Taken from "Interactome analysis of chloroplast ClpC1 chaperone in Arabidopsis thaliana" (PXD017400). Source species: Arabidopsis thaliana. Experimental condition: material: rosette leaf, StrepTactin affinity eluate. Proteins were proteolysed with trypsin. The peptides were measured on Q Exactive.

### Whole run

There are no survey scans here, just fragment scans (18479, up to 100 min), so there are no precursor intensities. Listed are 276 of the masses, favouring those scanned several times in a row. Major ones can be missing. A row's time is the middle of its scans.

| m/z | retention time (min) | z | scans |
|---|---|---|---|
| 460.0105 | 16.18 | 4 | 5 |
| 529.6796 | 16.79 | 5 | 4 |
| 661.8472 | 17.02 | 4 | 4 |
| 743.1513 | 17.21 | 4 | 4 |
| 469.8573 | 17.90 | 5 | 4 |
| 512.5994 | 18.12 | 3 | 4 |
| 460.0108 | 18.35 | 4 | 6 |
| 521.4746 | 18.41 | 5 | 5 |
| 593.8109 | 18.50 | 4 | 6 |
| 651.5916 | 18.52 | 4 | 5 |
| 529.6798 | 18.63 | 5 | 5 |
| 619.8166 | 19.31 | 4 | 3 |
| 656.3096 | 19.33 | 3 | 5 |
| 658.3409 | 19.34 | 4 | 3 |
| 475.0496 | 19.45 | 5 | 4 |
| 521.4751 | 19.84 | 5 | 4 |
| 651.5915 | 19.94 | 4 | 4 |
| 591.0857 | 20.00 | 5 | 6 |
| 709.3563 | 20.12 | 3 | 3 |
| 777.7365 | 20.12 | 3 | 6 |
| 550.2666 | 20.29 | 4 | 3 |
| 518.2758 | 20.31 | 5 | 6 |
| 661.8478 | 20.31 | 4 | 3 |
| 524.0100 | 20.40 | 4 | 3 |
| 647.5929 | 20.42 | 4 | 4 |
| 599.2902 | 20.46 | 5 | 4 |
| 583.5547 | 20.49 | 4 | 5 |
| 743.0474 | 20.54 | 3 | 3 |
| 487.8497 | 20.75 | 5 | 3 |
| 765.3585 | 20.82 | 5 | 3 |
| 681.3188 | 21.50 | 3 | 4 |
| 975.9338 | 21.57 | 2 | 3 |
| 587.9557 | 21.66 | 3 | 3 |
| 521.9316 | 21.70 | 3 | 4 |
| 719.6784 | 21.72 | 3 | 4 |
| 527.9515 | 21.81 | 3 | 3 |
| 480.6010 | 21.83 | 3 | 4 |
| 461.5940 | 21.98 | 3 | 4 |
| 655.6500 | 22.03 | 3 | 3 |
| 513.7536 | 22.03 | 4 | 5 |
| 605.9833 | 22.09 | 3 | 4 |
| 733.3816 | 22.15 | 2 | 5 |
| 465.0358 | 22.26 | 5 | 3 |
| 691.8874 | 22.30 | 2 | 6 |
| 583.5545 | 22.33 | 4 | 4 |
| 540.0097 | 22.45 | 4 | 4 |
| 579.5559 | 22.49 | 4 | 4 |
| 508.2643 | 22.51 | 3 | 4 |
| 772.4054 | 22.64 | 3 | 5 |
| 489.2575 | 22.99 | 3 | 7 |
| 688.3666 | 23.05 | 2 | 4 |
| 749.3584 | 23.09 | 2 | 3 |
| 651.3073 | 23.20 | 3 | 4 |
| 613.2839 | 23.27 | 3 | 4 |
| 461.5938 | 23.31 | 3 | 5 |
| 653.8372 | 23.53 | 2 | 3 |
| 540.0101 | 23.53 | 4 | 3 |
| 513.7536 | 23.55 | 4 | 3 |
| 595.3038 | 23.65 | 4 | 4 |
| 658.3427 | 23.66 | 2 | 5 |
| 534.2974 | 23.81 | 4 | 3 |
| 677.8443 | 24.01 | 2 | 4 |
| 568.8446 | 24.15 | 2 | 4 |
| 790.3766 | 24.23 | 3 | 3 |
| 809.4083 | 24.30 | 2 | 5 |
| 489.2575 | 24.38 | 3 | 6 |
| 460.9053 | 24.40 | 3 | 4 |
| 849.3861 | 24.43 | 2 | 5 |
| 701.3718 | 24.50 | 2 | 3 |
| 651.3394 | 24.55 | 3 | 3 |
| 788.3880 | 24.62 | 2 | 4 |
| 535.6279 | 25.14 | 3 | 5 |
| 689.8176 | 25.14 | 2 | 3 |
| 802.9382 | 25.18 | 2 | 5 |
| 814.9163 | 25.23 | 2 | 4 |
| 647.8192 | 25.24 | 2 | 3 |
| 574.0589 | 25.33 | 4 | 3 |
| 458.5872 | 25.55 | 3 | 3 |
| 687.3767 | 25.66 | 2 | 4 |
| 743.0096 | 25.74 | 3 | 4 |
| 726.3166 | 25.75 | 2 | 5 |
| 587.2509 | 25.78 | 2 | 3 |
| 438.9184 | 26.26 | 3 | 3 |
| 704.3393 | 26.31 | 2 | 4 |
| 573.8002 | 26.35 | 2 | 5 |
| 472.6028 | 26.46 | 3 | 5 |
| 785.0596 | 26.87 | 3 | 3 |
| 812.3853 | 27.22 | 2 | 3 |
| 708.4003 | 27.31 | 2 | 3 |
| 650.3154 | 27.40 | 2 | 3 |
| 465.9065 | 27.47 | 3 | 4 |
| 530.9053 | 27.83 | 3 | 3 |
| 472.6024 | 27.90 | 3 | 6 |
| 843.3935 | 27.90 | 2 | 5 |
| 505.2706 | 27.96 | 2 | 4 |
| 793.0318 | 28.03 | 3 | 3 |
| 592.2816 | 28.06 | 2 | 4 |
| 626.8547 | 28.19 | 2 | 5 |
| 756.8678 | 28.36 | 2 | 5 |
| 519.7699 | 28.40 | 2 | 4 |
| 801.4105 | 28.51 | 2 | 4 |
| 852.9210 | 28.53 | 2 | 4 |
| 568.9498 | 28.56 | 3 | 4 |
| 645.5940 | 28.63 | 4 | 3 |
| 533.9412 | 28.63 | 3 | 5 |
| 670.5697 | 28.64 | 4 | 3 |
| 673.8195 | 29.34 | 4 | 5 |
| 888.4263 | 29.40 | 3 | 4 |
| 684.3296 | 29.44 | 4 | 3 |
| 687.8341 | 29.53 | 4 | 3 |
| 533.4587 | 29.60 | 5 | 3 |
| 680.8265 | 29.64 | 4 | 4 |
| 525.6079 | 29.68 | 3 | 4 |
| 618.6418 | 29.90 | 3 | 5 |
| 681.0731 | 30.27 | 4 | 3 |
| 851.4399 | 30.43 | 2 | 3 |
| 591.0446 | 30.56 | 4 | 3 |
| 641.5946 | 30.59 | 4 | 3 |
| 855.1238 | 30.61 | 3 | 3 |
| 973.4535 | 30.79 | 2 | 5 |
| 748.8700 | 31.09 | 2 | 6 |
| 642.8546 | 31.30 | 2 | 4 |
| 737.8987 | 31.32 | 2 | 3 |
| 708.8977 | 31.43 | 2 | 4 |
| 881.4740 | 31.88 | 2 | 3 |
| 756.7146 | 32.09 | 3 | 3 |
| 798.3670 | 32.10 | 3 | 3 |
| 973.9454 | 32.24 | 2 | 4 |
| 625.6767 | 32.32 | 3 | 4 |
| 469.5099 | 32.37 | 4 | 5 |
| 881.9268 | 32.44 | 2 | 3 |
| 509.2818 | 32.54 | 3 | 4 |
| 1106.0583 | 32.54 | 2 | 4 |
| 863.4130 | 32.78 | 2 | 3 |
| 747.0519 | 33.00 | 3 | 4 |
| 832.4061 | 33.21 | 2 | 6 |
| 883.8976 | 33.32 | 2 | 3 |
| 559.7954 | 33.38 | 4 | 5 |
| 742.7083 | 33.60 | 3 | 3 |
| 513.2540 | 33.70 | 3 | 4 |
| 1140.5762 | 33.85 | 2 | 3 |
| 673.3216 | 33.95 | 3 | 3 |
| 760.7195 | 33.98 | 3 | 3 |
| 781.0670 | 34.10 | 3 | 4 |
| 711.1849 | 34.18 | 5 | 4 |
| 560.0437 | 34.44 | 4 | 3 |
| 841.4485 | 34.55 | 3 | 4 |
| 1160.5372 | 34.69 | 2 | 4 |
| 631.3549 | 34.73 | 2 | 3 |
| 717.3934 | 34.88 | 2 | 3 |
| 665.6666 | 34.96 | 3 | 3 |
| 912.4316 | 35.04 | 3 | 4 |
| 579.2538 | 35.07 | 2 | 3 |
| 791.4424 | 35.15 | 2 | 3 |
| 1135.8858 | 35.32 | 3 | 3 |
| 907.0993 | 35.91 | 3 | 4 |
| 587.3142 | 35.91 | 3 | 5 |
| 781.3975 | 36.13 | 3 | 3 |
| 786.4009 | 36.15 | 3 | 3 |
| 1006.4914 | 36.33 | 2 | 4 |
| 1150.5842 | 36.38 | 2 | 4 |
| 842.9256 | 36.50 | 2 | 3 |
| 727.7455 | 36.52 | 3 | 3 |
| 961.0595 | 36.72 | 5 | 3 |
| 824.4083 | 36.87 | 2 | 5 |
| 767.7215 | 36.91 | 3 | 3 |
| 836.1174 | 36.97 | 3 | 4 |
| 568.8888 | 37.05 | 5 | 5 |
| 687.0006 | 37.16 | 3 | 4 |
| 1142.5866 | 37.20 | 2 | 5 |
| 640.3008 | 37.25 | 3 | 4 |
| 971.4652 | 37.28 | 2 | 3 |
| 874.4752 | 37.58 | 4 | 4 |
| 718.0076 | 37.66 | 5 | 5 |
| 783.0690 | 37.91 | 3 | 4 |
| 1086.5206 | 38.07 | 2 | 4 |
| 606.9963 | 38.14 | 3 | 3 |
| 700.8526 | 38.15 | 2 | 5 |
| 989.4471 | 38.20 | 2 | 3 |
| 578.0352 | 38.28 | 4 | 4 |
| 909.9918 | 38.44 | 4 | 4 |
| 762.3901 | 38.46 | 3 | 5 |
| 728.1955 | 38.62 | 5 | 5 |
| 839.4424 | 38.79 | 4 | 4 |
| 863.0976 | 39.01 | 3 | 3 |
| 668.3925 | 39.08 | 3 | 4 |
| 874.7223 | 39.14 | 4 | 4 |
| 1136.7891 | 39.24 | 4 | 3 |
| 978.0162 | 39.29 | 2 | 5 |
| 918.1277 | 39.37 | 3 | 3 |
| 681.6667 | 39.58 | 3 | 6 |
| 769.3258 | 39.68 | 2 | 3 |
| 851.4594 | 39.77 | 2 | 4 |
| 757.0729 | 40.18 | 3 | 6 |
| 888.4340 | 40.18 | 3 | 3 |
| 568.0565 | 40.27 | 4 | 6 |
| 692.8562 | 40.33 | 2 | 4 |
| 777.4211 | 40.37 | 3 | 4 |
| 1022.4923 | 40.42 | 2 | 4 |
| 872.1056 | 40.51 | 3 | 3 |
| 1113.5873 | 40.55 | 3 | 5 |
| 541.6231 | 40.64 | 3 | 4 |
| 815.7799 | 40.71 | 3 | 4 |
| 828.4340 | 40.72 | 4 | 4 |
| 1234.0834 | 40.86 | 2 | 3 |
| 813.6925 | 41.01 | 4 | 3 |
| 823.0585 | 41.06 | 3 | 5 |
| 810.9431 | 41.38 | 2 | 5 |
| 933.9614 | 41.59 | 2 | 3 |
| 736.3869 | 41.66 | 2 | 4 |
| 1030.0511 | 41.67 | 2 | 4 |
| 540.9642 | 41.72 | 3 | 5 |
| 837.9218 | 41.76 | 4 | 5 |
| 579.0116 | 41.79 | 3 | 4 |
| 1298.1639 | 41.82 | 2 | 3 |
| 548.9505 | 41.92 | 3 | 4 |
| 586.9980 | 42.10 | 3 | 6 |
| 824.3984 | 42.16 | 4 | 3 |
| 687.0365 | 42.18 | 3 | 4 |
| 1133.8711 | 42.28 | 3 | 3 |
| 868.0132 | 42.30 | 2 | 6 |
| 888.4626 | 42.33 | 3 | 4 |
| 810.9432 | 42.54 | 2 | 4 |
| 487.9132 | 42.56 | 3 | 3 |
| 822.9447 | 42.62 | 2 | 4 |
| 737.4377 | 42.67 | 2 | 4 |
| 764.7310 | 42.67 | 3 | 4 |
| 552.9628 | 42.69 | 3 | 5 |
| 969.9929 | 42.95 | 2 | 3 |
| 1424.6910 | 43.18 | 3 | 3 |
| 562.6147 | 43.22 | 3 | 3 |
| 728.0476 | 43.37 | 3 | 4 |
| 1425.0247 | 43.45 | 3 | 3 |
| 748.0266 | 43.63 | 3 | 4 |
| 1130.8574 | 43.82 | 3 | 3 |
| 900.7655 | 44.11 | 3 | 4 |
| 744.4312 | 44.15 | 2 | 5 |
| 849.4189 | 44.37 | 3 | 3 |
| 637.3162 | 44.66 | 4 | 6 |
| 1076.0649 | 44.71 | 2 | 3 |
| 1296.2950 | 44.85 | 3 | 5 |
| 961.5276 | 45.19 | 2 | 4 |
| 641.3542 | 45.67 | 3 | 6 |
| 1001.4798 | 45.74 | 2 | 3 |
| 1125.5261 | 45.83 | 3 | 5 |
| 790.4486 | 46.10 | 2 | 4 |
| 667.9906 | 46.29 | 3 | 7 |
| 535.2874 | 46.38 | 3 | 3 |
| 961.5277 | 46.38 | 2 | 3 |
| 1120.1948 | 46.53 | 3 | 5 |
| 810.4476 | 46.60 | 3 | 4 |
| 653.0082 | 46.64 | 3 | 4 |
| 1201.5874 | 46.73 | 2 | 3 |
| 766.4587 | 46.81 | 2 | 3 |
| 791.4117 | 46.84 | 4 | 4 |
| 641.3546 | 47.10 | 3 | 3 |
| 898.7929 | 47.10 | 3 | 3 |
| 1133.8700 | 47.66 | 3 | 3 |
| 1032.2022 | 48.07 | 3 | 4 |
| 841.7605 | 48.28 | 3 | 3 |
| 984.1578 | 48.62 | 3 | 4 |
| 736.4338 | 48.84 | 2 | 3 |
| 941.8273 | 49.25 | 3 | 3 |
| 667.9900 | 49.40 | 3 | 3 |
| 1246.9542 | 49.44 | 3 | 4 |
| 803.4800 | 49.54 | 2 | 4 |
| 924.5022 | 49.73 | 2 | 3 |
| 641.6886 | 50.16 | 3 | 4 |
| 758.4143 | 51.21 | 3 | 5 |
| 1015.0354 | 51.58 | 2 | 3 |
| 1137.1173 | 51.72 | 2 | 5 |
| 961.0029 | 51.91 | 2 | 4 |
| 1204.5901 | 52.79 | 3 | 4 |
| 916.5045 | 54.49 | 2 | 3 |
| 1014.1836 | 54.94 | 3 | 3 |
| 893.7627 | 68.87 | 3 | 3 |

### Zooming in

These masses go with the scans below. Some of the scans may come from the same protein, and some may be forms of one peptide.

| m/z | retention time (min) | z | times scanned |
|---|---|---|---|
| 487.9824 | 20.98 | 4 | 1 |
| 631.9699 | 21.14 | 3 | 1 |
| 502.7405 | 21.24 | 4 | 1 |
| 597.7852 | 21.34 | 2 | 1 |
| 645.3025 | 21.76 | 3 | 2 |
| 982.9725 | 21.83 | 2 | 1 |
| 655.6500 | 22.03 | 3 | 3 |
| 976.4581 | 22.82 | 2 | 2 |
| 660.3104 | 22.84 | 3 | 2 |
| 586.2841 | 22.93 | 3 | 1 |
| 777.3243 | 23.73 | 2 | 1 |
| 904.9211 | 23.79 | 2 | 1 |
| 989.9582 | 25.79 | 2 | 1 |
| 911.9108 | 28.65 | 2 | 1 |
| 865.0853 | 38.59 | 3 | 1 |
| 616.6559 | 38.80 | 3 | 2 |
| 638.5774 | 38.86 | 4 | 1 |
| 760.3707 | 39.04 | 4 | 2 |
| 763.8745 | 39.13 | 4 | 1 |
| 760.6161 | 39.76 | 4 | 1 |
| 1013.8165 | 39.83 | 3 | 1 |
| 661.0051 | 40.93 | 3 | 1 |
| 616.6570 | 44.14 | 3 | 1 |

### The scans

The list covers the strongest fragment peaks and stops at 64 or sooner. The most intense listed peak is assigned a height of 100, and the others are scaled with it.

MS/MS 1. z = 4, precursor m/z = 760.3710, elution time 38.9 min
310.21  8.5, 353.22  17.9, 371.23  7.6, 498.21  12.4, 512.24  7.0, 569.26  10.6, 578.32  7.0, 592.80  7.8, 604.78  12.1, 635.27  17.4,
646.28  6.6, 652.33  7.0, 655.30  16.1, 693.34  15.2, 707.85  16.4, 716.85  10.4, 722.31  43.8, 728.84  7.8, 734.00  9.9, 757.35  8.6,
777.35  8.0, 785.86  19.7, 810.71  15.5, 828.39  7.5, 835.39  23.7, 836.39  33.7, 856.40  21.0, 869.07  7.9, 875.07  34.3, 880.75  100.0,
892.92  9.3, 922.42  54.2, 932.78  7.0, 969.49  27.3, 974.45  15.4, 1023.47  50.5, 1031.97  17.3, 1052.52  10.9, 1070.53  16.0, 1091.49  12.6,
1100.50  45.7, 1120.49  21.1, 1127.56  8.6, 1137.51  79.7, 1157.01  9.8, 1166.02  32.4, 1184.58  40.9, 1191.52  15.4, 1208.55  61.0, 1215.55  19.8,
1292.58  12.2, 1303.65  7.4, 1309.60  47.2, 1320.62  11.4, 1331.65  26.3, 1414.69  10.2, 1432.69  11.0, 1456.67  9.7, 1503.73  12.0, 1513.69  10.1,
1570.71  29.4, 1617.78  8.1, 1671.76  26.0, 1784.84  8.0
Proposed sequence: ELGVPIVMHDYLTGGFTANTSLSHYC(cam)R
Confidence: firm, 99%
Could also be: nothing close
Protein: Ribulose bisphosphate carboxylase large chain (rbcL, O03042)
Peak assignments: 310.21 -> int VPI, 512.24 -> y8++, 569.26 -> y9++, 578.32 -> int PIVMH, 604.78 -> y10++, 635.27 -> y4+, 655.30 -> y11++, 693.34 -> int PIVMHD, 722.31 -> y5+, 728.84 -> y12++, 734.00 -> y19+++, 757.35 -> y13++, 777.35 -> y14-NH3++, 785.86 -> y14++, 810.71 -> y21+++, 835.39 -> y6+, 836.39 -> y15++, 880.75 -> y23+++, 892.92 -> y16++, 922.42 -> y7+, 932.78 -> y25+++, 974.45 -> y17++, 1023.47 -> y8+, 1031.97 -> y18++, 1091.49 -> y19-H2O++, 1100.50 -> y19++, 1120.49 -> y9-NH3+, 1137.51 -> y9+, 1157.01 -> y20-H2O++, 1166.02 -> y20++, 1191.52 -> y10-NH3+, 1208.55 -> y10+, 1215.55 -> y21++, 1292.58 -> y11-NH3+, 1309.60 -> y11+, 1320.62 -> y23++, 1456.67 -> y12+, 1513.69 -> y13+, 1570.71 -> y14+, 1671.76 -> y15+, 1784.84 -> y16+

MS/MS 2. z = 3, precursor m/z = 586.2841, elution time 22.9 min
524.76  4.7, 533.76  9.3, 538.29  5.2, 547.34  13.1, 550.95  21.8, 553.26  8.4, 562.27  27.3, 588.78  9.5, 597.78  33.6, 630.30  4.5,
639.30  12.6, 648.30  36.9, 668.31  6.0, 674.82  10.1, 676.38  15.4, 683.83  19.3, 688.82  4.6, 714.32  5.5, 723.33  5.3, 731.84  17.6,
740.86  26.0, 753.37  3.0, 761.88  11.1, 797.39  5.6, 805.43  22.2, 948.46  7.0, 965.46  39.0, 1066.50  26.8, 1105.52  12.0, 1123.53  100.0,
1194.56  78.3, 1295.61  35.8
Proposed sequence: YLNATAGTC(cam)EEMIKR
Confidence: tentative, 50%
Could also be: YLNATAGTC(cam)EEMLKR, tentative, 50%
Protein: Ribulose bisphosphate carboxylase large chain (rbcL, O03042) (or a close relative)
Peak assignments for the leading candidate: 524.76 -> y8-H2O++, 533.76 -> y8++, 547.34 -> y4+, 553.26 -> y9-H2O++, 562.27 -> y9++, 588.78 -> y10-H2O++, 597.78 -> y10++, 639.30 -> y11-H2O++, 648.30 -> y11++, 674.82 -> y12-H2O++, 676.38 -> y5+, 683.83 -> y12++, 731.84 -> y13-H2O++, 740.86 -> y13++, 797.39 -> y14++, 805.43 -> y6+, 965.46 -> y7+, 1066.50 -> y8+, 1105.52 -> y9-H2O+, 1123.53 -> y9+, 1194.56 -> y10+, 1295.61 -> y11+

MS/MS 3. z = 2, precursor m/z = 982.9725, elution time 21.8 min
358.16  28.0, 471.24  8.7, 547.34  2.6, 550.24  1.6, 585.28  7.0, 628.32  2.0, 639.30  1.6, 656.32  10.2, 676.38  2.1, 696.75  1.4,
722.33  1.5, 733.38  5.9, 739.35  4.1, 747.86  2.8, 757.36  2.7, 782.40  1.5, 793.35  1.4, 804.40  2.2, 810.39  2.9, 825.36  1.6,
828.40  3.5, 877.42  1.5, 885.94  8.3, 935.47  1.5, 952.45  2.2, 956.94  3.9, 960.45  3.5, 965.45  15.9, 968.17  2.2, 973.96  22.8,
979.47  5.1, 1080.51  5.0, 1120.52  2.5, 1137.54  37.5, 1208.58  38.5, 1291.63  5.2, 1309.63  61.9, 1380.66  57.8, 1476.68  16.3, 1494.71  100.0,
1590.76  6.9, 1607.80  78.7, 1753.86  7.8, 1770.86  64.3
Proposed sequence: GHYLNATAGTC(cam)E(me)EMIKR
Confidence: tentative, 40%
Could also be: GHYLNATAGTC(cam)E(me)EMLKR, tentative, 40%
Protein: Ribulose bisphosphate carboxylase large chain (rbcL, O03042) (or a close relative)
Peak assignments for the leading candidate: 358.16 -> b3+, 471.24 -> b4+, 547.34 -> y4+, 585.28 -> b5+, 628.32 -> a6+, 639.30 -> b6-NH3+, 656.32 -> b6+, 676.38 -> y5+, 739.35 -> b7-H2O+, 747.86 -> y13++, 757.36 -> b7+, 804.40 -> y14++, 810.39 -> b8-H2O+, 828.40 -> b8+, 877.42 -> y15-NH3++, 885.94 -> y15++, 973.96 -> prec-H2O++, 979.47 -> y7+, 1080.51 -> y8+, 1120.52 -> y9-NH3+, 1137.54 -> y9+, 1208.58 -> y10+, 1291.63 -> y11-H2O+, 1309.63 -> y11+, 1380.66 -> y12+, 1476.68 -> y13-H2O+, 1494.71 -> y13+, 1590.76 -> y14-NH3+, 1607.80 -> y14+, 1770.86 -> y15+

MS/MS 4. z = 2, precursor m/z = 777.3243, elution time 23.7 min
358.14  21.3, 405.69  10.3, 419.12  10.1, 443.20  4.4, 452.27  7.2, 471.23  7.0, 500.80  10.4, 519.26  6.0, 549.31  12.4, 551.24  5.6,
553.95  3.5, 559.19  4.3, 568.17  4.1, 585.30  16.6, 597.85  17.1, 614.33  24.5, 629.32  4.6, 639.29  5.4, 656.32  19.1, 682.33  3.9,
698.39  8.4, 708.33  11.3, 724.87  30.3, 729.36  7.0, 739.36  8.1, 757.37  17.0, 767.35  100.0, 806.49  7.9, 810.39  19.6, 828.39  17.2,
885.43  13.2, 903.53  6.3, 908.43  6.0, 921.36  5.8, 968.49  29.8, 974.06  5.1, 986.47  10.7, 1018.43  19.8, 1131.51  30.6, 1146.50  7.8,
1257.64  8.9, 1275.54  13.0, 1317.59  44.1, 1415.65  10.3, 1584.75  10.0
Proposed sequence: GHYLNATAGTC(cam)EEM
Confidence: firm, 99%
Could also be: nothing close
Protein: Ribulose bisphosphate carboxylase large chain (rbcL, O03042) (or a close relative)
Peak assignments: 405.69 -> b8-H2O++, 471.23 -> b4+, 568.17 -> y4+, 639.29 -> b6-NH3+, 656.32 -> b6+, 739.36 -> b7-H2O+, 757.37 -> b7+, 810.39 -> b8-H2O+, 828.39 -> b8+, 885.43 -> b9+, 986.47 -> b10+, 1146.50 -> b11+, 1275.54 -> b12+

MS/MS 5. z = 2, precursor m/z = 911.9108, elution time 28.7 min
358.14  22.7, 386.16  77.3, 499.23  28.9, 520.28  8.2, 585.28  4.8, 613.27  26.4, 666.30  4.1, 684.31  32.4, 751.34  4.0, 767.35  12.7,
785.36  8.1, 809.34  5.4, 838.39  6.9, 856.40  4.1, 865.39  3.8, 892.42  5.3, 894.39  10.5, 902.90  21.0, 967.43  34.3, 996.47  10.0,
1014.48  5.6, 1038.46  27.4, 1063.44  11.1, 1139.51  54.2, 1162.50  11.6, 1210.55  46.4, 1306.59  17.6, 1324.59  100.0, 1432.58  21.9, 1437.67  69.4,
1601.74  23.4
Proposed sequence: (fo)-GHYLNATAGTC(cam)EEMIK
Confidence: tentative, 45%
Could also be: (fo)-GHYLNATAGTC(cam)EEMLK, tentative, 45%
Protein: Ribulose bisphosphate carboxylase large chain (rbcL, O03042) (or a close relative)
Peak assignments for the leading candidate: 499.23 -> b4+, 520.28 -> y4+, 585.28 -> a5+, 613.27 -> b5+, 666.30 -> b6-H2O+, 684.31 -> b6+, 767.35 -> b7-H2O+, 785.36 -> b7+, 838.39 -> b8-H2O+, 856.40 -> b8+, 902.90 -> prec-H2O++, 967.43 -> y8+, 996.47 -> b10-H2O+, 1014.48 -> b10+, 1038.46 -> y9+, 1139.51 -> y10+, 1210.55 -> y11+, 1306.59 -> y12-H2O+, 1324.59 -> y12+, 1432.58 -> b13+, 1437.67 -> y13+

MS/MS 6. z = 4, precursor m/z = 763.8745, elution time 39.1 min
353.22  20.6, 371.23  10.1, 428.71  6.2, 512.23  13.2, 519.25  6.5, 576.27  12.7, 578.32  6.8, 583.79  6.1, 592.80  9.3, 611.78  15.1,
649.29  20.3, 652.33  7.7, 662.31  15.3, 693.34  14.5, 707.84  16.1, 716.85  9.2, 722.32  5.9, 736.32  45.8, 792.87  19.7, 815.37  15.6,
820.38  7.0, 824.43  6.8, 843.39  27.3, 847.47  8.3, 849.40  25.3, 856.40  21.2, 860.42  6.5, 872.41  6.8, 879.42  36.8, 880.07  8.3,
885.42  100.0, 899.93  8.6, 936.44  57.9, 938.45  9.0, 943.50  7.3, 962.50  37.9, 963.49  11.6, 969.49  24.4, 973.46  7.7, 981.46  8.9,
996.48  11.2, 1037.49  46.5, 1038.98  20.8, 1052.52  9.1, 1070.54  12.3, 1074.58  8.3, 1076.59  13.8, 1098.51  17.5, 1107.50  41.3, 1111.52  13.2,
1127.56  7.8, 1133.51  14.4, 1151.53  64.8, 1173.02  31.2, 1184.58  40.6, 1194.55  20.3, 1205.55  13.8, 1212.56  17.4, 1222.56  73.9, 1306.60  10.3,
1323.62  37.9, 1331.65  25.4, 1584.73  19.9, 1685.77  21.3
Relative to scan 1, the neutral mass is about 14.01 Da heavier. Shifted by that mass: scan 1's y4+ to 649.29, y5+ to 736.32, y6+ to 849.40, y7+ to 936.44, y8+ to 1037.49.
Proposed sequence: ELGVPIVMHDYLTGGFTANTSLSHYC(cam)R(me)
Confidence: good, 85%
Could also be: nothing close
Protein: Ribulose bisphosphate carboxylase large chain (rbcL, O03042)
Peak assignments: 512.23 -> y3+, 519.25 -> y8++, 576.27 -> y9++, 578.32 -> int PIVMH, 611.78 -> y10++, 649.29 -> y4+, 662.31 -> y11++, 693.34 -> int PIVMHD, 736.32 -> y5+, 792.87 -> y14++, 815.37 -> y21+++, 843.39 -> y15++, 849.40 -> y6+, 885.42 -> y23+++, 899.93 -> y16++, 936.44 -> y7+, 981.46 -> y17++, 1037.49 -> y8+, 1038.98 -> y18++, 1098.51 -> y19-H2O++, 1107.50 -> y19++, 1133.51 -> y9-H2O+, 1151.53 -> y9+, 1173.02 -> y20++, 1205.55 -> y10-NH3+, 1222.56 -> y10+, 1306.60 -> y11-NH3+, 1323.62 -> y11+, 1584.73 -> y14+, 1685.77 -> y15+

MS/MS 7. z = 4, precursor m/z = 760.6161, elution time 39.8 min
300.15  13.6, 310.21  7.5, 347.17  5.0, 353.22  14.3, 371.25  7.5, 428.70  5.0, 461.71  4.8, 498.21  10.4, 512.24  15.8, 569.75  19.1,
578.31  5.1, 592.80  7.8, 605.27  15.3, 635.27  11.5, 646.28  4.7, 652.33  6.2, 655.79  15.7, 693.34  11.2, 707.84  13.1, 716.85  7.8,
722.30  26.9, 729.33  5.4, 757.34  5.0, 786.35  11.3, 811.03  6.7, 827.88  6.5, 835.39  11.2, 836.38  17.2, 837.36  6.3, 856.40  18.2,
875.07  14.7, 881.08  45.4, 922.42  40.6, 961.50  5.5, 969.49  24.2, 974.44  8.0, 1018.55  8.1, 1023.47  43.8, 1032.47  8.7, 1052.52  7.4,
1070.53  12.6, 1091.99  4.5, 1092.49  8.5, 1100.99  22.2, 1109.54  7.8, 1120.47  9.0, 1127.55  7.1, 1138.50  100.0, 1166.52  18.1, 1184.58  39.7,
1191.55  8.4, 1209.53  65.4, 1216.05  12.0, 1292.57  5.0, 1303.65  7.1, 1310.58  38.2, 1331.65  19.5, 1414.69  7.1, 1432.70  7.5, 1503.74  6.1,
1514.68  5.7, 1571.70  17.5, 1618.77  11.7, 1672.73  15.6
Against scan 1, the neutral mass is about 0.98 Da heavier. The peaks in common include scan 1's y4+, y5+, y6+, y7+, y8+ and y8++. Shifted by that mass, divided by the ion's charge: scan 1's y9+ to 1138.50, y9++ to 569.75, y10+ to 1209.53, y10++ to 605.27, y11+ to 1310.58.
Proposed sequence: ELGVPIVMHDYLTGGFTAN(deam)TSLSHYC(cam)R
Confidence: firm, 99%
Could also be: nothing close
Protein: Ribulose bisphosphate carboxylase large chain (rbcL, O03042)
Peak assignments: 300.15 -> b3+, 310.21 -> int VPI, 461.71 -> y7++, 498.21 -> y3+, 512.24 -> y8++, 569.75 -> y9++, 578.31 -> int PIVMH, 605.27 -> y10++, 635.27 -> y4+, 655.79 -> y11++, 693.34 -> int PIVMHD, 722.30 -> y5+, 729.33 -> y12++, 786.35 -> y14++, 811.03 -> y21+++, 835.39 -> y6+, 881.08 -> y23+++, 922.42 -> y7+, 1023.47 -> y8+, 1032.47 -> y18++, 1091.99 -> y19-H2O++, 1092.49 -> y19-NH3++, 1100.99 -> y19++, 1120.47 -> y9-H2O+, 1138.50 -> y9+, 1166.52 -> y20++, 1209.53 -> y10+, 1216.05 -> y21++, 1292.57 -> y11-H2O+, 1310.58 -> y11+, 1514.68 -> y13+, 1571.70 -> y14+, 1672.73 -> y15+

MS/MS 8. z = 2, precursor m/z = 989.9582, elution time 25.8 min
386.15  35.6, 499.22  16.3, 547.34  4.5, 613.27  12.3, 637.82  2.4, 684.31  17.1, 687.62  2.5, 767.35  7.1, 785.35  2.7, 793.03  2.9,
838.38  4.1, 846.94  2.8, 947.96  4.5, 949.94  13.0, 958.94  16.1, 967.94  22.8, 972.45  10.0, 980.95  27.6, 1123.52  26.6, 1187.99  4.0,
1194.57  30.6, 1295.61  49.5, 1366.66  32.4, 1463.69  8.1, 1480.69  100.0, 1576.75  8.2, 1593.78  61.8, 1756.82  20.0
Proposed sequence: (fo)-GHYLNATAGTC(cam)EEMIKR
Confidence: tentative, 45%
Could also be: (fo)-GHYLNATAGTC(cam)EEMLKR, tentative, 45%
Protein: Ribulose bisphosphate carboxylase large chain (rbcL, O03042) (or a close relative)
Peak assignments for the leading candidate: 386.15 -> b3+, 499.22 -> b4+, 547.34 -> y4+, 613.27 -> b5+, 684.31 -> b6+, 767.35 -> b7-H2O+, 785.35 -> b7+, 838.38 -> b8-H2O+, 980.95 -> prec-H2O++, 1123.52 -> y9+, 1194.57 -> y10+, 1295.61 -> y11+, 1366.66 -> y12+, 1463.69 -> y13-NH3+, 1480.69 -> y13+, 1576.75 -> y14-NH3+, 1593.78 -> y14+, 1756.82 -> y15+

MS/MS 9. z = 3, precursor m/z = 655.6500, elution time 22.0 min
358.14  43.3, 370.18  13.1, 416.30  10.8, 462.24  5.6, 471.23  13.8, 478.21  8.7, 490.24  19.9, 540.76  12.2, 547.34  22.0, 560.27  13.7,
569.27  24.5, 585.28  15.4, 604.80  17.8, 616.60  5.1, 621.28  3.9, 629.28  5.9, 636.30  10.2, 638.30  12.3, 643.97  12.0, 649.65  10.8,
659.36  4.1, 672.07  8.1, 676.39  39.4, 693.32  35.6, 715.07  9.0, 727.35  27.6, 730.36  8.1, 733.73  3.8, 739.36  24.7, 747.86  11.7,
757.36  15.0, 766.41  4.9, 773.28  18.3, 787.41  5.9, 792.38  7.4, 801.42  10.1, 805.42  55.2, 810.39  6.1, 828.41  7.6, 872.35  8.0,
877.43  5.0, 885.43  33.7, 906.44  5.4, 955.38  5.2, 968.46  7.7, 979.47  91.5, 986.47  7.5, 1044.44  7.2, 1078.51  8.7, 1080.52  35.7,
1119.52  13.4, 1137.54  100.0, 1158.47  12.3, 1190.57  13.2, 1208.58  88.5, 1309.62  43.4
Proposed sequence: GHYLNATAGTC(pam)EEMIKR
Confidence: tentative, 45%
Could also be: GHYLNATAGTC(pam)EEMLKR, tentative, 45%
Protein: Ribulose bisphosphate carboxylase large chain (rbcL, O03042) (or a close relative)
Peak assignments for the leading candidate: 370.18 -> b7-H2O++, 416.30 -> y3+, 462.24 -> int YLNA, 471.23 -> b4+, 490.24 -> y7++, 540.76 -> y8++, 547.34 -> y4+, 560.27 -> y9-H2O++, 569.27 -> y9++, 585.28 -> b5+, 604.80 -> y10++, 638.30 -> b6-H2O+, 649.65 -> prec-H2O+++, 659.36 -> y5-NH3+, 676.39 -> y5+, 739.36 -> b7-H2O+, 747.86 -> y13++, 757.36 -> b7+, 787.41 -> y6-H2O+, 805.42 -> y6+, 810.39 -> b8-H2O+, 828.41 -> b8+, 877.43 -> y15-NH3++, 885.43 -> b9+, 968.46 -> b10-H2O+, 979.47 -> y7+, 986.47 -> b10+, 1080.52 -> y8+, 1119.52 -> y9-H2O+, 1137.54 -> y9+, 1190.57 -> y10-H2O+, 1208.58 -> y10+, 1309.62 -> y11+

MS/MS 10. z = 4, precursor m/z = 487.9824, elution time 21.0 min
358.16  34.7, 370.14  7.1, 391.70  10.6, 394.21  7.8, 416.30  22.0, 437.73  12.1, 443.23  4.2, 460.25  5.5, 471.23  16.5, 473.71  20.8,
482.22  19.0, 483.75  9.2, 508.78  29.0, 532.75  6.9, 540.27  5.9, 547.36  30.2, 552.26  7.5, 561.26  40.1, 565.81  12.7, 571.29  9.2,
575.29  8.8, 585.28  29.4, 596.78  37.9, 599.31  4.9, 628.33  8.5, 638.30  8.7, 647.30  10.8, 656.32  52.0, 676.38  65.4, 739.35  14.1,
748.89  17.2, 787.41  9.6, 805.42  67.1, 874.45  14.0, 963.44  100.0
Proposed sequence: GHYLNATAGTC(cam)E(-h2o)EM(ox)IKR
Confidence: speculative, 30%
Could also be: GHYLNATAGTC(cam)E(-h2o)EM(ox)LKR, speculative, 30%; GHYLNATAGTC(cam)EE(-h2o)M(ox)IKR, speculative, 30%
Protein: Ribulose bisphosphate carboxylase large chain (rbcL, O03042) (or a close relative)
Peak assignments for the leading candidate: 358.16 -> b3+, 416.30 -> y3+, 471.23 -> b4+, 473.71 -> y7-NH3++, 482.22 -> y7++, 532.75 -> y8++, 552.26 -> y9-H2O++, 561.26 -> y9++, 585.28 -> b5+, 596.78 -> y10++, 638.30 -> b6-H2O+, 647.30 -> y11++, 656.32 -> b6+, 739.35 -> b7-H2O+, 963.44 -> y7+

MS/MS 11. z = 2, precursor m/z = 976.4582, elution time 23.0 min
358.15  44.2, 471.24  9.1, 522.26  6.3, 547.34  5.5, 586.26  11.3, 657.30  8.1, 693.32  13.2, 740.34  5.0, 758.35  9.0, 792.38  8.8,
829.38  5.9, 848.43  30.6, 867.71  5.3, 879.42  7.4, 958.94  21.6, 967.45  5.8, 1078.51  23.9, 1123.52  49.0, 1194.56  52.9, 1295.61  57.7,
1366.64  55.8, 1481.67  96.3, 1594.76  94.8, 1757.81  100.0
Proposed sequence: GHYLN(deam)ATAGTC(cam)EEMIKR
Confidence: tentative, 50%
Could also be: GHYLN(deam)ATAGTC(cam)EEMLKR, tentative, 50%
Protein: Ribulose bisphosphate carboxylase large chain (rbcL, O03042) (or a close relative)
Peak assignments for the leading candidate: 358.15 -> b3+, 471.24 -> b4+, 547.34 -> y4+, 586.26 -> b5+, 657.30 -> b6+, 740.34 -> b7-H2O+, 758.35 -> b7+, 829.38 -> b8+, 879.42 -> y15++, 967.45 -> prec-H2O++, 1123.52 -> y9+, 1194.56 -> y10+, 1295.61 -> y11+, 1366.64 -> y12+, 1481.67 -> y13+, 1594.76 -> y14+, 1757.81 -> y15+

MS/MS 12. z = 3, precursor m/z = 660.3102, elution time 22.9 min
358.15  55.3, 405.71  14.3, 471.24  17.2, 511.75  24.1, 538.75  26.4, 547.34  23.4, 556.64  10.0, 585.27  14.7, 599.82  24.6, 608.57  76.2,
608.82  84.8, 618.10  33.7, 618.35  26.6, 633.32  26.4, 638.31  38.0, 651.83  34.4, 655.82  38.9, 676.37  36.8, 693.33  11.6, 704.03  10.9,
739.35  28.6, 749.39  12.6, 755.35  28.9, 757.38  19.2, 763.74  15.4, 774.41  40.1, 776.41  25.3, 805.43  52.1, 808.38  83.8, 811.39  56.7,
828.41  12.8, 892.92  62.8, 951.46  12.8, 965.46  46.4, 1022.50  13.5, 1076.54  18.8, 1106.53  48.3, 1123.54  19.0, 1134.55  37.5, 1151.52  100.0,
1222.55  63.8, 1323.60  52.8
Proposed sequence: GHYLNATAGT(fo)C(cam)EEMIKR
Confidence: tentative, 45%
Could also be: GHYLNATAGT(fo)C(cam)EEMLKR, tentative, 45%
Protein: Ribulose bisphosphate carboxylase large chain (rbcL, O03042) (or a close relative)
Peak assignments for the leading candidate: 358.15 -> b3+, 471.24 -> b4+, 538.75 -> y8-H2O++, 547.34 -> y4+, 585.27 -> b5+, 638.31 -> b6-H2O+, 676.37 -> y5+, 739.35 -> b7-H2O+, 805.43 -> y6+, 811.39 -> y14++, 828.41 -> b8+, 892.92 -> y15++, 965.46 -> y7+, 1151.52 -> y9+, 1222.55 -> y10+, 1323.60 -> y11+

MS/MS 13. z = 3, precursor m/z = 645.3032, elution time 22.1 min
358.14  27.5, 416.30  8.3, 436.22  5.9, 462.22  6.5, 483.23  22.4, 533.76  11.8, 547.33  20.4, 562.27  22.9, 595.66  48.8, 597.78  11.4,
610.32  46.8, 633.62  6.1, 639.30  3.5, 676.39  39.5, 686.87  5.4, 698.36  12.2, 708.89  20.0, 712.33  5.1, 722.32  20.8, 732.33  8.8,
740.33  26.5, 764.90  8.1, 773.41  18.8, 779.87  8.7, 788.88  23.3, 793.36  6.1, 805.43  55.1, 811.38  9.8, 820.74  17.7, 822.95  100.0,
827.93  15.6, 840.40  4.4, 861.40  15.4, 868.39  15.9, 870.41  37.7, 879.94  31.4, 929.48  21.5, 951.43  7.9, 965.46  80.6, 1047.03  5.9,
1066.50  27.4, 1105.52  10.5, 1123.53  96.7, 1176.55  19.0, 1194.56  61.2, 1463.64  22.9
Proposed sequence: GHYLN(-nh3)ATAGTC(cam)EEMIKR
Confidence: speculative, 35%
Could also be: GHYLN(-nh3)ATAGTC(cam)EEMLKR, speculative, 35%
Protein: Ribulose bisphosphate carboxylase large chain (rbcL, O03042) (or a close relative), if the peptide is right
Peak assignments for the leading candidate: 416.30 -> y3+, 483.23 -> y7++, 533.76 -> y8++, 547.33 -> y4+, 562.27 -> y9++, 597.78 -> y10++, 639.30 -> b6+, 676.39 -> y5+, 722.32 -> b7-H2O+, 732.33 -> y13++, 740.33 -> b7+, 779.87 -> y14-H2O++, 788.88 -> y14++, 793.36 -> b8-H2O+, 805.43 -> y6+, 811.38 -> b8+, 840.40 -> a9+, 861.40 -> y15-H2O++, 868.39 -> b9+, 870.41 -> y15++, 951.43 -> b10-H2O+, 965.46 -> y7+, 1066.50 -> y8+, 1105.52 -> y9-H2O+, 1123.53 -> y9+, 1176.55 -> y10-H2O+, 1194.56 -> y10+, 1463.64 -> y13+

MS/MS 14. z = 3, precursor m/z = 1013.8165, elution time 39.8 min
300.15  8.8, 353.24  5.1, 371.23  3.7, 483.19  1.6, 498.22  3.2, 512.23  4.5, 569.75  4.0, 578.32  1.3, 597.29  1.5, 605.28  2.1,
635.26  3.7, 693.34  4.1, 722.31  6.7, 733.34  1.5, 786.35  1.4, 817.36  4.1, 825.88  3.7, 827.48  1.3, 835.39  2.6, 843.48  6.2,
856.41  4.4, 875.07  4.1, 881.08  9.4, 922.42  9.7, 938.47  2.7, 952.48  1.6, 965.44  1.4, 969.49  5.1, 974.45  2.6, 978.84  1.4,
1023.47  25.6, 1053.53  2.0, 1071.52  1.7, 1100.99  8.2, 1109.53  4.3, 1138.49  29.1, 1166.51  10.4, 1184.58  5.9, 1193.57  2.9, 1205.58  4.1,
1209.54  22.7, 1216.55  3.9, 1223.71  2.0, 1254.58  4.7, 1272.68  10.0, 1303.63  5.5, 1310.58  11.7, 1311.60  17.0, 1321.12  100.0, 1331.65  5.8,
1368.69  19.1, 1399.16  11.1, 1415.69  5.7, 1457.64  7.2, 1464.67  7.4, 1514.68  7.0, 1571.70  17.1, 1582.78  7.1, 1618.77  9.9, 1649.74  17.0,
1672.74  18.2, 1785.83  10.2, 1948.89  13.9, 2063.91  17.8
Same neutral mass as scan 7, in a different charge state and at about the same time. Recurring here: that scan's y10++, y11+, y13+, y14+, y14++, y15+, y19++ and y20++.
Proposed sequence: ELGVPIVMHDYLTGGFTAN(deam)TSLSHYC(cam)R
Confidence: firm, 99%
Could also be: nothing close
Protein: Ribulose bisphosphate carboxylase large chain (rbcL, O03042)
Peak assignments: 512.23 -> y8++, 569.75 -> y9++, 578.32 -> int PIVMH, 605.28 -> y10++, 635.26 -> y4+, 693.34 -> int PIVMHD, 722.31 -> y5+, 786.35 -> y14++, 835.39 -> y6+, 922.42 -> y7+, 1023.47 -> y8+, 1100.99 -> y19++, 1138.49 -> y9+, 1166.51 -> y20++, 1209.54 -> y10+, 1310.58 -> y11+, 1321.12 -> y23++, 1399.16 -> y25++, 1457.64 -> y12+, 1514.68 -> y13+, 1571.70 -> y14+, 1582.78 -> b15+, 1672.74 -> y15+, 1785.83 -> y16+, 1948.89 -> y17+, 2063.91 -> y18+

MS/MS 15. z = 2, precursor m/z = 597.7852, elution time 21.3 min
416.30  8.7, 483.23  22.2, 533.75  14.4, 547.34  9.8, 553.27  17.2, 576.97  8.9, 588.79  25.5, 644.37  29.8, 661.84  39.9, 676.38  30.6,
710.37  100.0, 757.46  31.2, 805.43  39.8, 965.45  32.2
Proposed sequence: AGTC(cam)EEMIKR
Confidence: tentative, 50%
Could also be: AGTC(cam)EEMLKR, tentative, 50%
Protein: Ribulose bisphosphate carboxylase large chain (rbcL, O03042) (or a close relative)
Peak assignments for the leading candidate: 416.30 -> y3+, 483.23 -> y7++, 533.75 -> y8++, 547.34 -> y4+, 553.27 -> y9-H2O++, 588.79 -> prec-H2O++, 676.38 -> y5+, 965.45 -> y7+

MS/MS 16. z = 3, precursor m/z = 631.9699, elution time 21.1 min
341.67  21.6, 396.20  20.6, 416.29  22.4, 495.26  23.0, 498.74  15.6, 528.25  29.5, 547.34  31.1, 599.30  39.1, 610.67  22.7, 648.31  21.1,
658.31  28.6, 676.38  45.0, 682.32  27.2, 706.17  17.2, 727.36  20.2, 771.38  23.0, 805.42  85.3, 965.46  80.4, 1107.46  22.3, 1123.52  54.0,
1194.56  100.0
Proposed sequence: HYLNATAGTC(cam)EEMIKR
Confidence: tentative, 50%
Could also be: HYLNATAGTC(cam)EEMLKR, tentative, 50%
Protein: Ribulose bisphosphate carboxylase large chain (rbcL, O03042) (or a close relative)
Peak assignments for the leading candidate: 341.67 -> b6-H2O++, 396.20 -> b3-H2O+, 416.29 -> y3+, 528.25 -> b4+, 547.34 -> y4+, 599.30 -> b5+, 648.31 -> y11++, 676.38 -> y5+, 682.32 -> b6-H2O+, 771.38 -> b7+, 805.42 -> y6+, 965.46 -> y7+, 1123.52 -> y9+, 1194.56 -> y10+

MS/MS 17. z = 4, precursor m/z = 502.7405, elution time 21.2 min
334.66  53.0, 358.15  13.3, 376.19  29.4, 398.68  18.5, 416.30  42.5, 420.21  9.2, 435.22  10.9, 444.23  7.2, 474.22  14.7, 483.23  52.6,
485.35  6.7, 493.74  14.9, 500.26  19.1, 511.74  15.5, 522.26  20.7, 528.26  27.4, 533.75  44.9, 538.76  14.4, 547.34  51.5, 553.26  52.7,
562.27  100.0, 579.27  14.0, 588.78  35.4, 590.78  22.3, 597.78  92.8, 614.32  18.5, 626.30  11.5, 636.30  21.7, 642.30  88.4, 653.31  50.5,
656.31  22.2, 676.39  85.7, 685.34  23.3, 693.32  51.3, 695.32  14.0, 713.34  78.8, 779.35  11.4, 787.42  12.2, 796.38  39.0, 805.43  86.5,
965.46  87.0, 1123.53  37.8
Proposed sequence: GH(cam)YLNATAGTC(cam)EEMIKR
Confidence: speculative, 30%
Could also be: (cam)-GHYLNATAGTC(cam)EEMIKR, speculative, 10%; (cam)-GHYLNATAGTC(cam)EEMLKR, speculative, 10%
Protein: Ribulose bisphosphate carboxylase large chain (rbcL, O03042) (or a close relative), if the peptide is right
Peak assignments for the leading candidate: 358.15 -> int H(cam)Y, 416.30 -> y3+, 474.22 -> y7-H2O++, 483.23 -> y7++, 500.26 -> a4+, 522.26 -> b10++, 528.26 -> b4+, 533.75 -> y8++, 547.34 -> y4+, 553.26 -> y9-H2O++, 562.27 -> y9++, 588.78 -> y10-H2O++, 597.78 -> y10++, 642.30 -> b5+, 676.39 -> y5+, 685.34 -> a6+, 695.32 -> b6-H2O+, 713.34 -> b6+, 787.42 -> y6-H2O+, 796.38 -> b7-H2O+, 805.43 -> y6+, 965.46 -> y7+, 1123.53 -> y9+

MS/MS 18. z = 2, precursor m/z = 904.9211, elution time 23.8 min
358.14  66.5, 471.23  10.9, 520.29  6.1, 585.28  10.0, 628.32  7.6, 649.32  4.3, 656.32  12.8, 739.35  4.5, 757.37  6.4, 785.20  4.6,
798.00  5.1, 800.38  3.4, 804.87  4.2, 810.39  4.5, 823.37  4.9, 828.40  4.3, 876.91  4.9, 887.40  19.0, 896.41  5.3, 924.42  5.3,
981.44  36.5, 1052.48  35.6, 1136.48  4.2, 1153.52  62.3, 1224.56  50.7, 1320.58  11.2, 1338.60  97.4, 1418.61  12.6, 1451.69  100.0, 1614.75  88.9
Proposed sequence: GHYLNATAGTC(pam)EEMIK
Confidence: tentative, 45%
Could also be: GHYLNATAGTC(pam)EEMLK, tentative, 45%
Protein: Ribulose bisphosphate carboxylase large chain (rbcL, O03042) (or a close relative)
Peak assignments for the leading candidate: 471.23 -> b4+, 520.29 -> y4+, 585.28 -> b5+, 628.32 -> a6+, 649.32 -> y5+, 656.32 -> b6+, 739.35 -> b7-H2O+, 757.37 -> b7+, 810.39 -> b8-H2O+, 823.37 -> y6+, 828.40 -> b8+, 896.41 -> prec-NH3++, 924.42 -> y7+, 981.44 -> y8+, 1052.48 -> y9+, 1136.48 -> y10-NH3+, 1153.52 -> y10+, 1224.56 -> y11+, 1320.58 -> y12-H2O+, 1338.60 -> y12+, 1418.61 -> b13+, 1451.69 -> y13+, 1614.75 -> y14+

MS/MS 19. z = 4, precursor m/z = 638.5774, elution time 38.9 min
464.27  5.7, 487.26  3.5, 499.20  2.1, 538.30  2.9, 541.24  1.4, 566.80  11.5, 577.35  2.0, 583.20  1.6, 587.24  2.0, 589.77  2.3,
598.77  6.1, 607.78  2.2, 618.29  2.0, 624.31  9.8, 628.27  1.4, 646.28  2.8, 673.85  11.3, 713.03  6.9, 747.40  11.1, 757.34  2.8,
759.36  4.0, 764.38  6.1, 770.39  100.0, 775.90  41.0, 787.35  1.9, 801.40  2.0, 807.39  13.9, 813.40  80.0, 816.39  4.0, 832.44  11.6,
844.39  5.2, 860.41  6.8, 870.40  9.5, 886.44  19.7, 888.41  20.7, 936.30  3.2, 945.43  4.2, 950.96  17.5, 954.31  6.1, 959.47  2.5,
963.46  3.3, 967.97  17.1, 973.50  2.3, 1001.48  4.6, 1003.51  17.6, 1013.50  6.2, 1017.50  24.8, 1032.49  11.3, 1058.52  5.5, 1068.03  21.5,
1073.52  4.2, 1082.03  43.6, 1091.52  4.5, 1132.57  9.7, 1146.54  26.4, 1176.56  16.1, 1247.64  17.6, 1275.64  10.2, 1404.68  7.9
Proposed sequence: LEGDRESTLGFVDLLRDD(-h2o)YVEK
Confidence: tentative, 40%
Could also be: LEGDRESTLGFVDLLRD(-h2o)DYVEK, speculative, 35%; LEGDRESTLGFVDLLRDDYVE(-h2o)K, speculative, 10%
Protein: Ribulose bisphosphate carboxylase large chain (rbcL, O03042)
Peak assignments for the leading candidate: 566.80 -> y9++, 618.29 -> y5-NH3+, 624.31 -> y10++, 673.85 -> y11++, 713.03 -> y18+++, 747.40 -> y12++, 759.36 -> b20+++, 770.39 -> y20+++, 775.90 -> y13++, 787.35 -> b7+, 813.40 -> y21+++, 832.44 -> y14++, 860.41 -> a8+, 870.40 -> b8-H2O+, 888.41 -> b8+, 973.50 -> a9+, 1001.48 -> b9+, 1058.52 -> b10+, 1146.54 -> y20-NH3++, 1247.64 -> y10+

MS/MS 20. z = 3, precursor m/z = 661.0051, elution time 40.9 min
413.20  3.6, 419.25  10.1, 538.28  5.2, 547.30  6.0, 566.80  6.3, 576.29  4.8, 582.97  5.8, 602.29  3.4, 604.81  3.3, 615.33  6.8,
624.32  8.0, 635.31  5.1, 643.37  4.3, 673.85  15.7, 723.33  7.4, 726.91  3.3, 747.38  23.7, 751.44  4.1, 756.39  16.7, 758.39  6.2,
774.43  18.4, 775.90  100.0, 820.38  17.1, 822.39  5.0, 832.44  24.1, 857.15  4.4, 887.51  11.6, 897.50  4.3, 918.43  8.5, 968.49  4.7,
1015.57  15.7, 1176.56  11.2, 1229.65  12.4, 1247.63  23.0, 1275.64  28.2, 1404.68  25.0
Proposed sequence: ESTLGFVDLLRDD(-h2o)YVEK
Confidence: tentative, 45%
Could also be: ESTLGFVDLLRD(-h2o)DYVEK, speculative, 35%; ESTLGFVDLLRDDYVE(-h2o)K, speculative, 5%
Protein: Ribulose bisphosphate carboxylase large chain (rbcL, O03042)
Peak assignments for the leading candidate: 413.20 -> b4-H2O+, 538.28 -> y4+, 566.80 -> y9++, 624.32 -> y10++, 635.31 -> b6+, 673.85 -> b12++, 747.38 -> y12++, 775.90 -> y13++, 832.44 -> y14++, 1247.63 -> y10+

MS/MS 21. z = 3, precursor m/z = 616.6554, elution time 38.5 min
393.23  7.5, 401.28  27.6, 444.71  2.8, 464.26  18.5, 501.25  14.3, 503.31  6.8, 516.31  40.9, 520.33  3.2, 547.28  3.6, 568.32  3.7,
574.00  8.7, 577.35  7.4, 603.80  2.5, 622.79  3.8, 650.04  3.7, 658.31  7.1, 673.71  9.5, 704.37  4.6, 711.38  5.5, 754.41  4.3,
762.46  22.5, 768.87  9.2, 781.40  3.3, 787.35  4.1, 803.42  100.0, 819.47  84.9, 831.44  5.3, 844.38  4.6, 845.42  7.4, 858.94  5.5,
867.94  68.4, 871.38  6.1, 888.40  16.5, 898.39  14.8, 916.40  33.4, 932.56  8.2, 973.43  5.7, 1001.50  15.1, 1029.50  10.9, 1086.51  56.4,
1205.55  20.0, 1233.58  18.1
Proposed sequence: LEGDREST(fo)LGFVDLLR
Confidence: fair, 80%
Could also be: LEGDRES(fo)TLGFVDLLR, speculative, 10%
Protein: Ribulose bisphosphate carboxylase large chain (rbcL, O03042)
Peak assignments for the leading candidate: 516.31 -> y4+, 658.31 -> b12-NH3++, 762.46 -> y6+, 787.35 -> b7+, 803.42 -> y14++, 819.47 -> y7+, 858.94 -> y15-H2O++, 867.94 -> y15++, 888.40 -> a8+, 898.39 -> b8-H2O+, 916.40 -> b8+, 932.56 -> y8+, 1001.50 -> a9+, 1029.50 -> b9+, 1086.51 -> b10+, 1233.58 -> b11+

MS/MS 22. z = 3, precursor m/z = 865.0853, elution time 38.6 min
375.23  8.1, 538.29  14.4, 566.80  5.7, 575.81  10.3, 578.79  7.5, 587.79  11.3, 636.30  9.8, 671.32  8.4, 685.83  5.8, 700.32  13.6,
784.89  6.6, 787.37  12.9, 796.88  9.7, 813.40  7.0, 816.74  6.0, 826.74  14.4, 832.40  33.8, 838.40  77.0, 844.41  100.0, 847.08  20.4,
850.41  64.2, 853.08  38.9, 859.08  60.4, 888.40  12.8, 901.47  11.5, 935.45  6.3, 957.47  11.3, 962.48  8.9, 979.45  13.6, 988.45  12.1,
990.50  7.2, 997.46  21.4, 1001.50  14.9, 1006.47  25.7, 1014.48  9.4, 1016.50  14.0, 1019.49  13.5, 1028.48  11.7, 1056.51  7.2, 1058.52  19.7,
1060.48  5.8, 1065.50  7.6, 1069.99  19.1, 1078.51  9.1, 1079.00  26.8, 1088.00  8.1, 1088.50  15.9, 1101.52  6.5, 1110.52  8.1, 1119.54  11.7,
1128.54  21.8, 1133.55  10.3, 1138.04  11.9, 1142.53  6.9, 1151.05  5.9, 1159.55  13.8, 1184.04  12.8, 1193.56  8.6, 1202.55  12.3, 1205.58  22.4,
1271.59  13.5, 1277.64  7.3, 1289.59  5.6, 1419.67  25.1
Proposed sequence: LEGDRESTLGFVDLLRDDYVEK with an aluminium ion in place of three protons (+23.958 Da); the site is not settled
Confidence: good, 90%
Could also be: nothing close
Protein: Ribulose bisphosphate carboxylase large chain (rbcL, O03042)
Peak assignments: 375.23 -> y3+, 538.29 -> y4+, 578.79 -> y9-H2O++, 587.79 -> y9++, 636.30 -> y10-H2O++, 685.83 -> y11-H2O++, 700.32 -> b6+, 787.37 -> b7+, 796.88 -> y13++, 844.41 -> y14-H2O++, 859.08 -> prec-H2O+++, 888.40 -> b8+, 901.47 -> b16++, 1001.50 -> b9+, 1019.49 -> b18-H2O++, 1028.48 -> b18++, 1058.52 -> b10+, 1101.52 -> b19-NH3++, 1151.05 -> b20-NH3++, 1159.55 -> b20++, 1205.58 -> b11+, 1271.59 -> y10-H2O+, 1289.59 -> y10+, 1419.67 -> b13+

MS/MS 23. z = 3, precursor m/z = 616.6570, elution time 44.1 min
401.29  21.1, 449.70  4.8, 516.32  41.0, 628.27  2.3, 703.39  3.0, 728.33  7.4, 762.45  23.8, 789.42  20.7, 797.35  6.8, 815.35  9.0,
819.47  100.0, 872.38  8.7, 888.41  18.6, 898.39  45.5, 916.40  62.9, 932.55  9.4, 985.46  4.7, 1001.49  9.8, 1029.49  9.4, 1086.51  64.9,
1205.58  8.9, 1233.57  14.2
Proposed sequence: (fo)-LEGDRESTLGFVDLLR
Confidence: good, 85%
Could also be: nothing close
Protein: Ribulose bisphosphate carboxylase large chain (rbcL, O03042)
Peak assignments: 449.70 -> b8-H2O++, 516.32 -> y4+, 703.39 -> y12++, 728.33 -> b6+, 762.45 -> y6+, 789.42 -> y14++, 797.35 -> b7-H2O+, 815.35 -> b7+, 819.47 -> y7+, 888.41 -> a8+, 898.39 -> b8-H2O+, 916.40 -> b8+, 932.55 -> y8+, 1001.49 -> a9+, 1029.49 -> b9+, 1086.51 -> b10+, 1205.58 -> a11+, 1233.57 -> b11+

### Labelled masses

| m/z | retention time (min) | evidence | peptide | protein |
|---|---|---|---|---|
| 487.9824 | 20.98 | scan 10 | GHYLNATAGTC(cam)E(-h2o)EM(ox)IKR (site uncertain) | rbcL (or a close relative) |
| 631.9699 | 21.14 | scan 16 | HYLNATAGTC(cam)EEMIKR (I or L uncertain) | rbcL (or a close relative) |
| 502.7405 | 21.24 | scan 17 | GH(cam)YLNATAGTC(cam)EEMIKR (only a guess) | rbcL (or a close relative), if the peptide is right |
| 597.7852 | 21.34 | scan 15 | AGTC(cam)EEMIKR (I or L uncertain) | rbcL (or a close relative) |
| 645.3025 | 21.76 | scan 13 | GHYLN(-nh3)ATAGTC(cam)EEMIKR (only a guess) | rbcL (or a close relative), if the peptide is right |
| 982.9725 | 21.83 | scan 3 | GHYLNATAGTC(cam)E(me)EMIKR (I or L uncertain) | rbcL (or a close relative) |
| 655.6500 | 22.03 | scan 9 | GHYLNATAGTC(pam)EEMIKR (I or L uncertain) | rbcL (or a close relative) |
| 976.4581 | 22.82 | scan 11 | GHYLN(deam)ATAGTC(cam)EEMIKR (I or L uncertain) | rbcL (or a close relative) |
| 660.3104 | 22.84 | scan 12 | GHYLNATAGT(fo)C(cam)EEMIKR (I or L uncertain) | rbcL (or a close relative) |
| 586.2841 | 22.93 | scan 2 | YLNATAGTC(cam)EEMIKR (I or L uncertain) | rbcL (or a close relative) |
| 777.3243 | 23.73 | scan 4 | GHYLNATAGTC(cam)EEM | rbcL (or a close relative) |
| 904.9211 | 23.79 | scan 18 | GHYLNATAGTC(pam)EEMIK (I or L uncertain) | rbcL (or a close relative) |
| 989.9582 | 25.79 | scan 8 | (fo)-GHYLNATAGTC(cam)EEMIKR (I or L uncertain) | rbcL (or a close relative) |
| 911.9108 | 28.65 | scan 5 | (fo)-GHYLNATAGTC(cam)EEMIK (I or L uncertain) | rbcL (or a close relative) |
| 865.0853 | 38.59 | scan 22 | LEGDRESTLGFVDLLRDDYVEK with an aluminium ion in place of three protons (+23.958 Da) (unlocalised) | rbcL |
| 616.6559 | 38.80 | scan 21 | LEGDREST(fo)LGFVDLLR (site uncertain) | rbcL |
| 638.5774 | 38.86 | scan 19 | LEGDRESTLGFVDLLRDD(-h2o)YVEK (site uncertain) | rbcL |
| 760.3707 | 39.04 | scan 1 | ELGVPIVMHDYLTGGFTANTSLSHYC(cam)R | rbcL |
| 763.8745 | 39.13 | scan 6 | ELGVPIVMHDYLTGGFTANTSLSHYC(cam)R(me) | rbcL |
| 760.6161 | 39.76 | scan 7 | ELGVPIVMHDYLTGGFTAN(deam)TSLSHYC(cam)R | rbcL |
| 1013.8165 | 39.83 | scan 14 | ELGVPIVMHDYLTGGFTAN(deam)TSLSHYC(cam)R | rbcL |
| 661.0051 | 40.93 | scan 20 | ESTLGFVDLLRDD(-h2o)YVEK (site uncertain) | rbcL |
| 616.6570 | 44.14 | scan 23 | (fo)-LEGDRESTLGFVDLLR | rbcL |

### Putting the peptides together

- Scans 1, 2, 3, 4, 5, 6, 7, 8, 9, 10, 11, 12, 14, 15, 16, 18, 19, 20, 21, 22 and 23: 10 peptides of Ribulose bisphosphate carboxylase large chain (rbcL, O03042). These scans cover residues 237-253, 259-285 and 335-356 of its 479 residues. 6 of the peptides could also come from a close relative. Scans 13 and 17 may belong here too.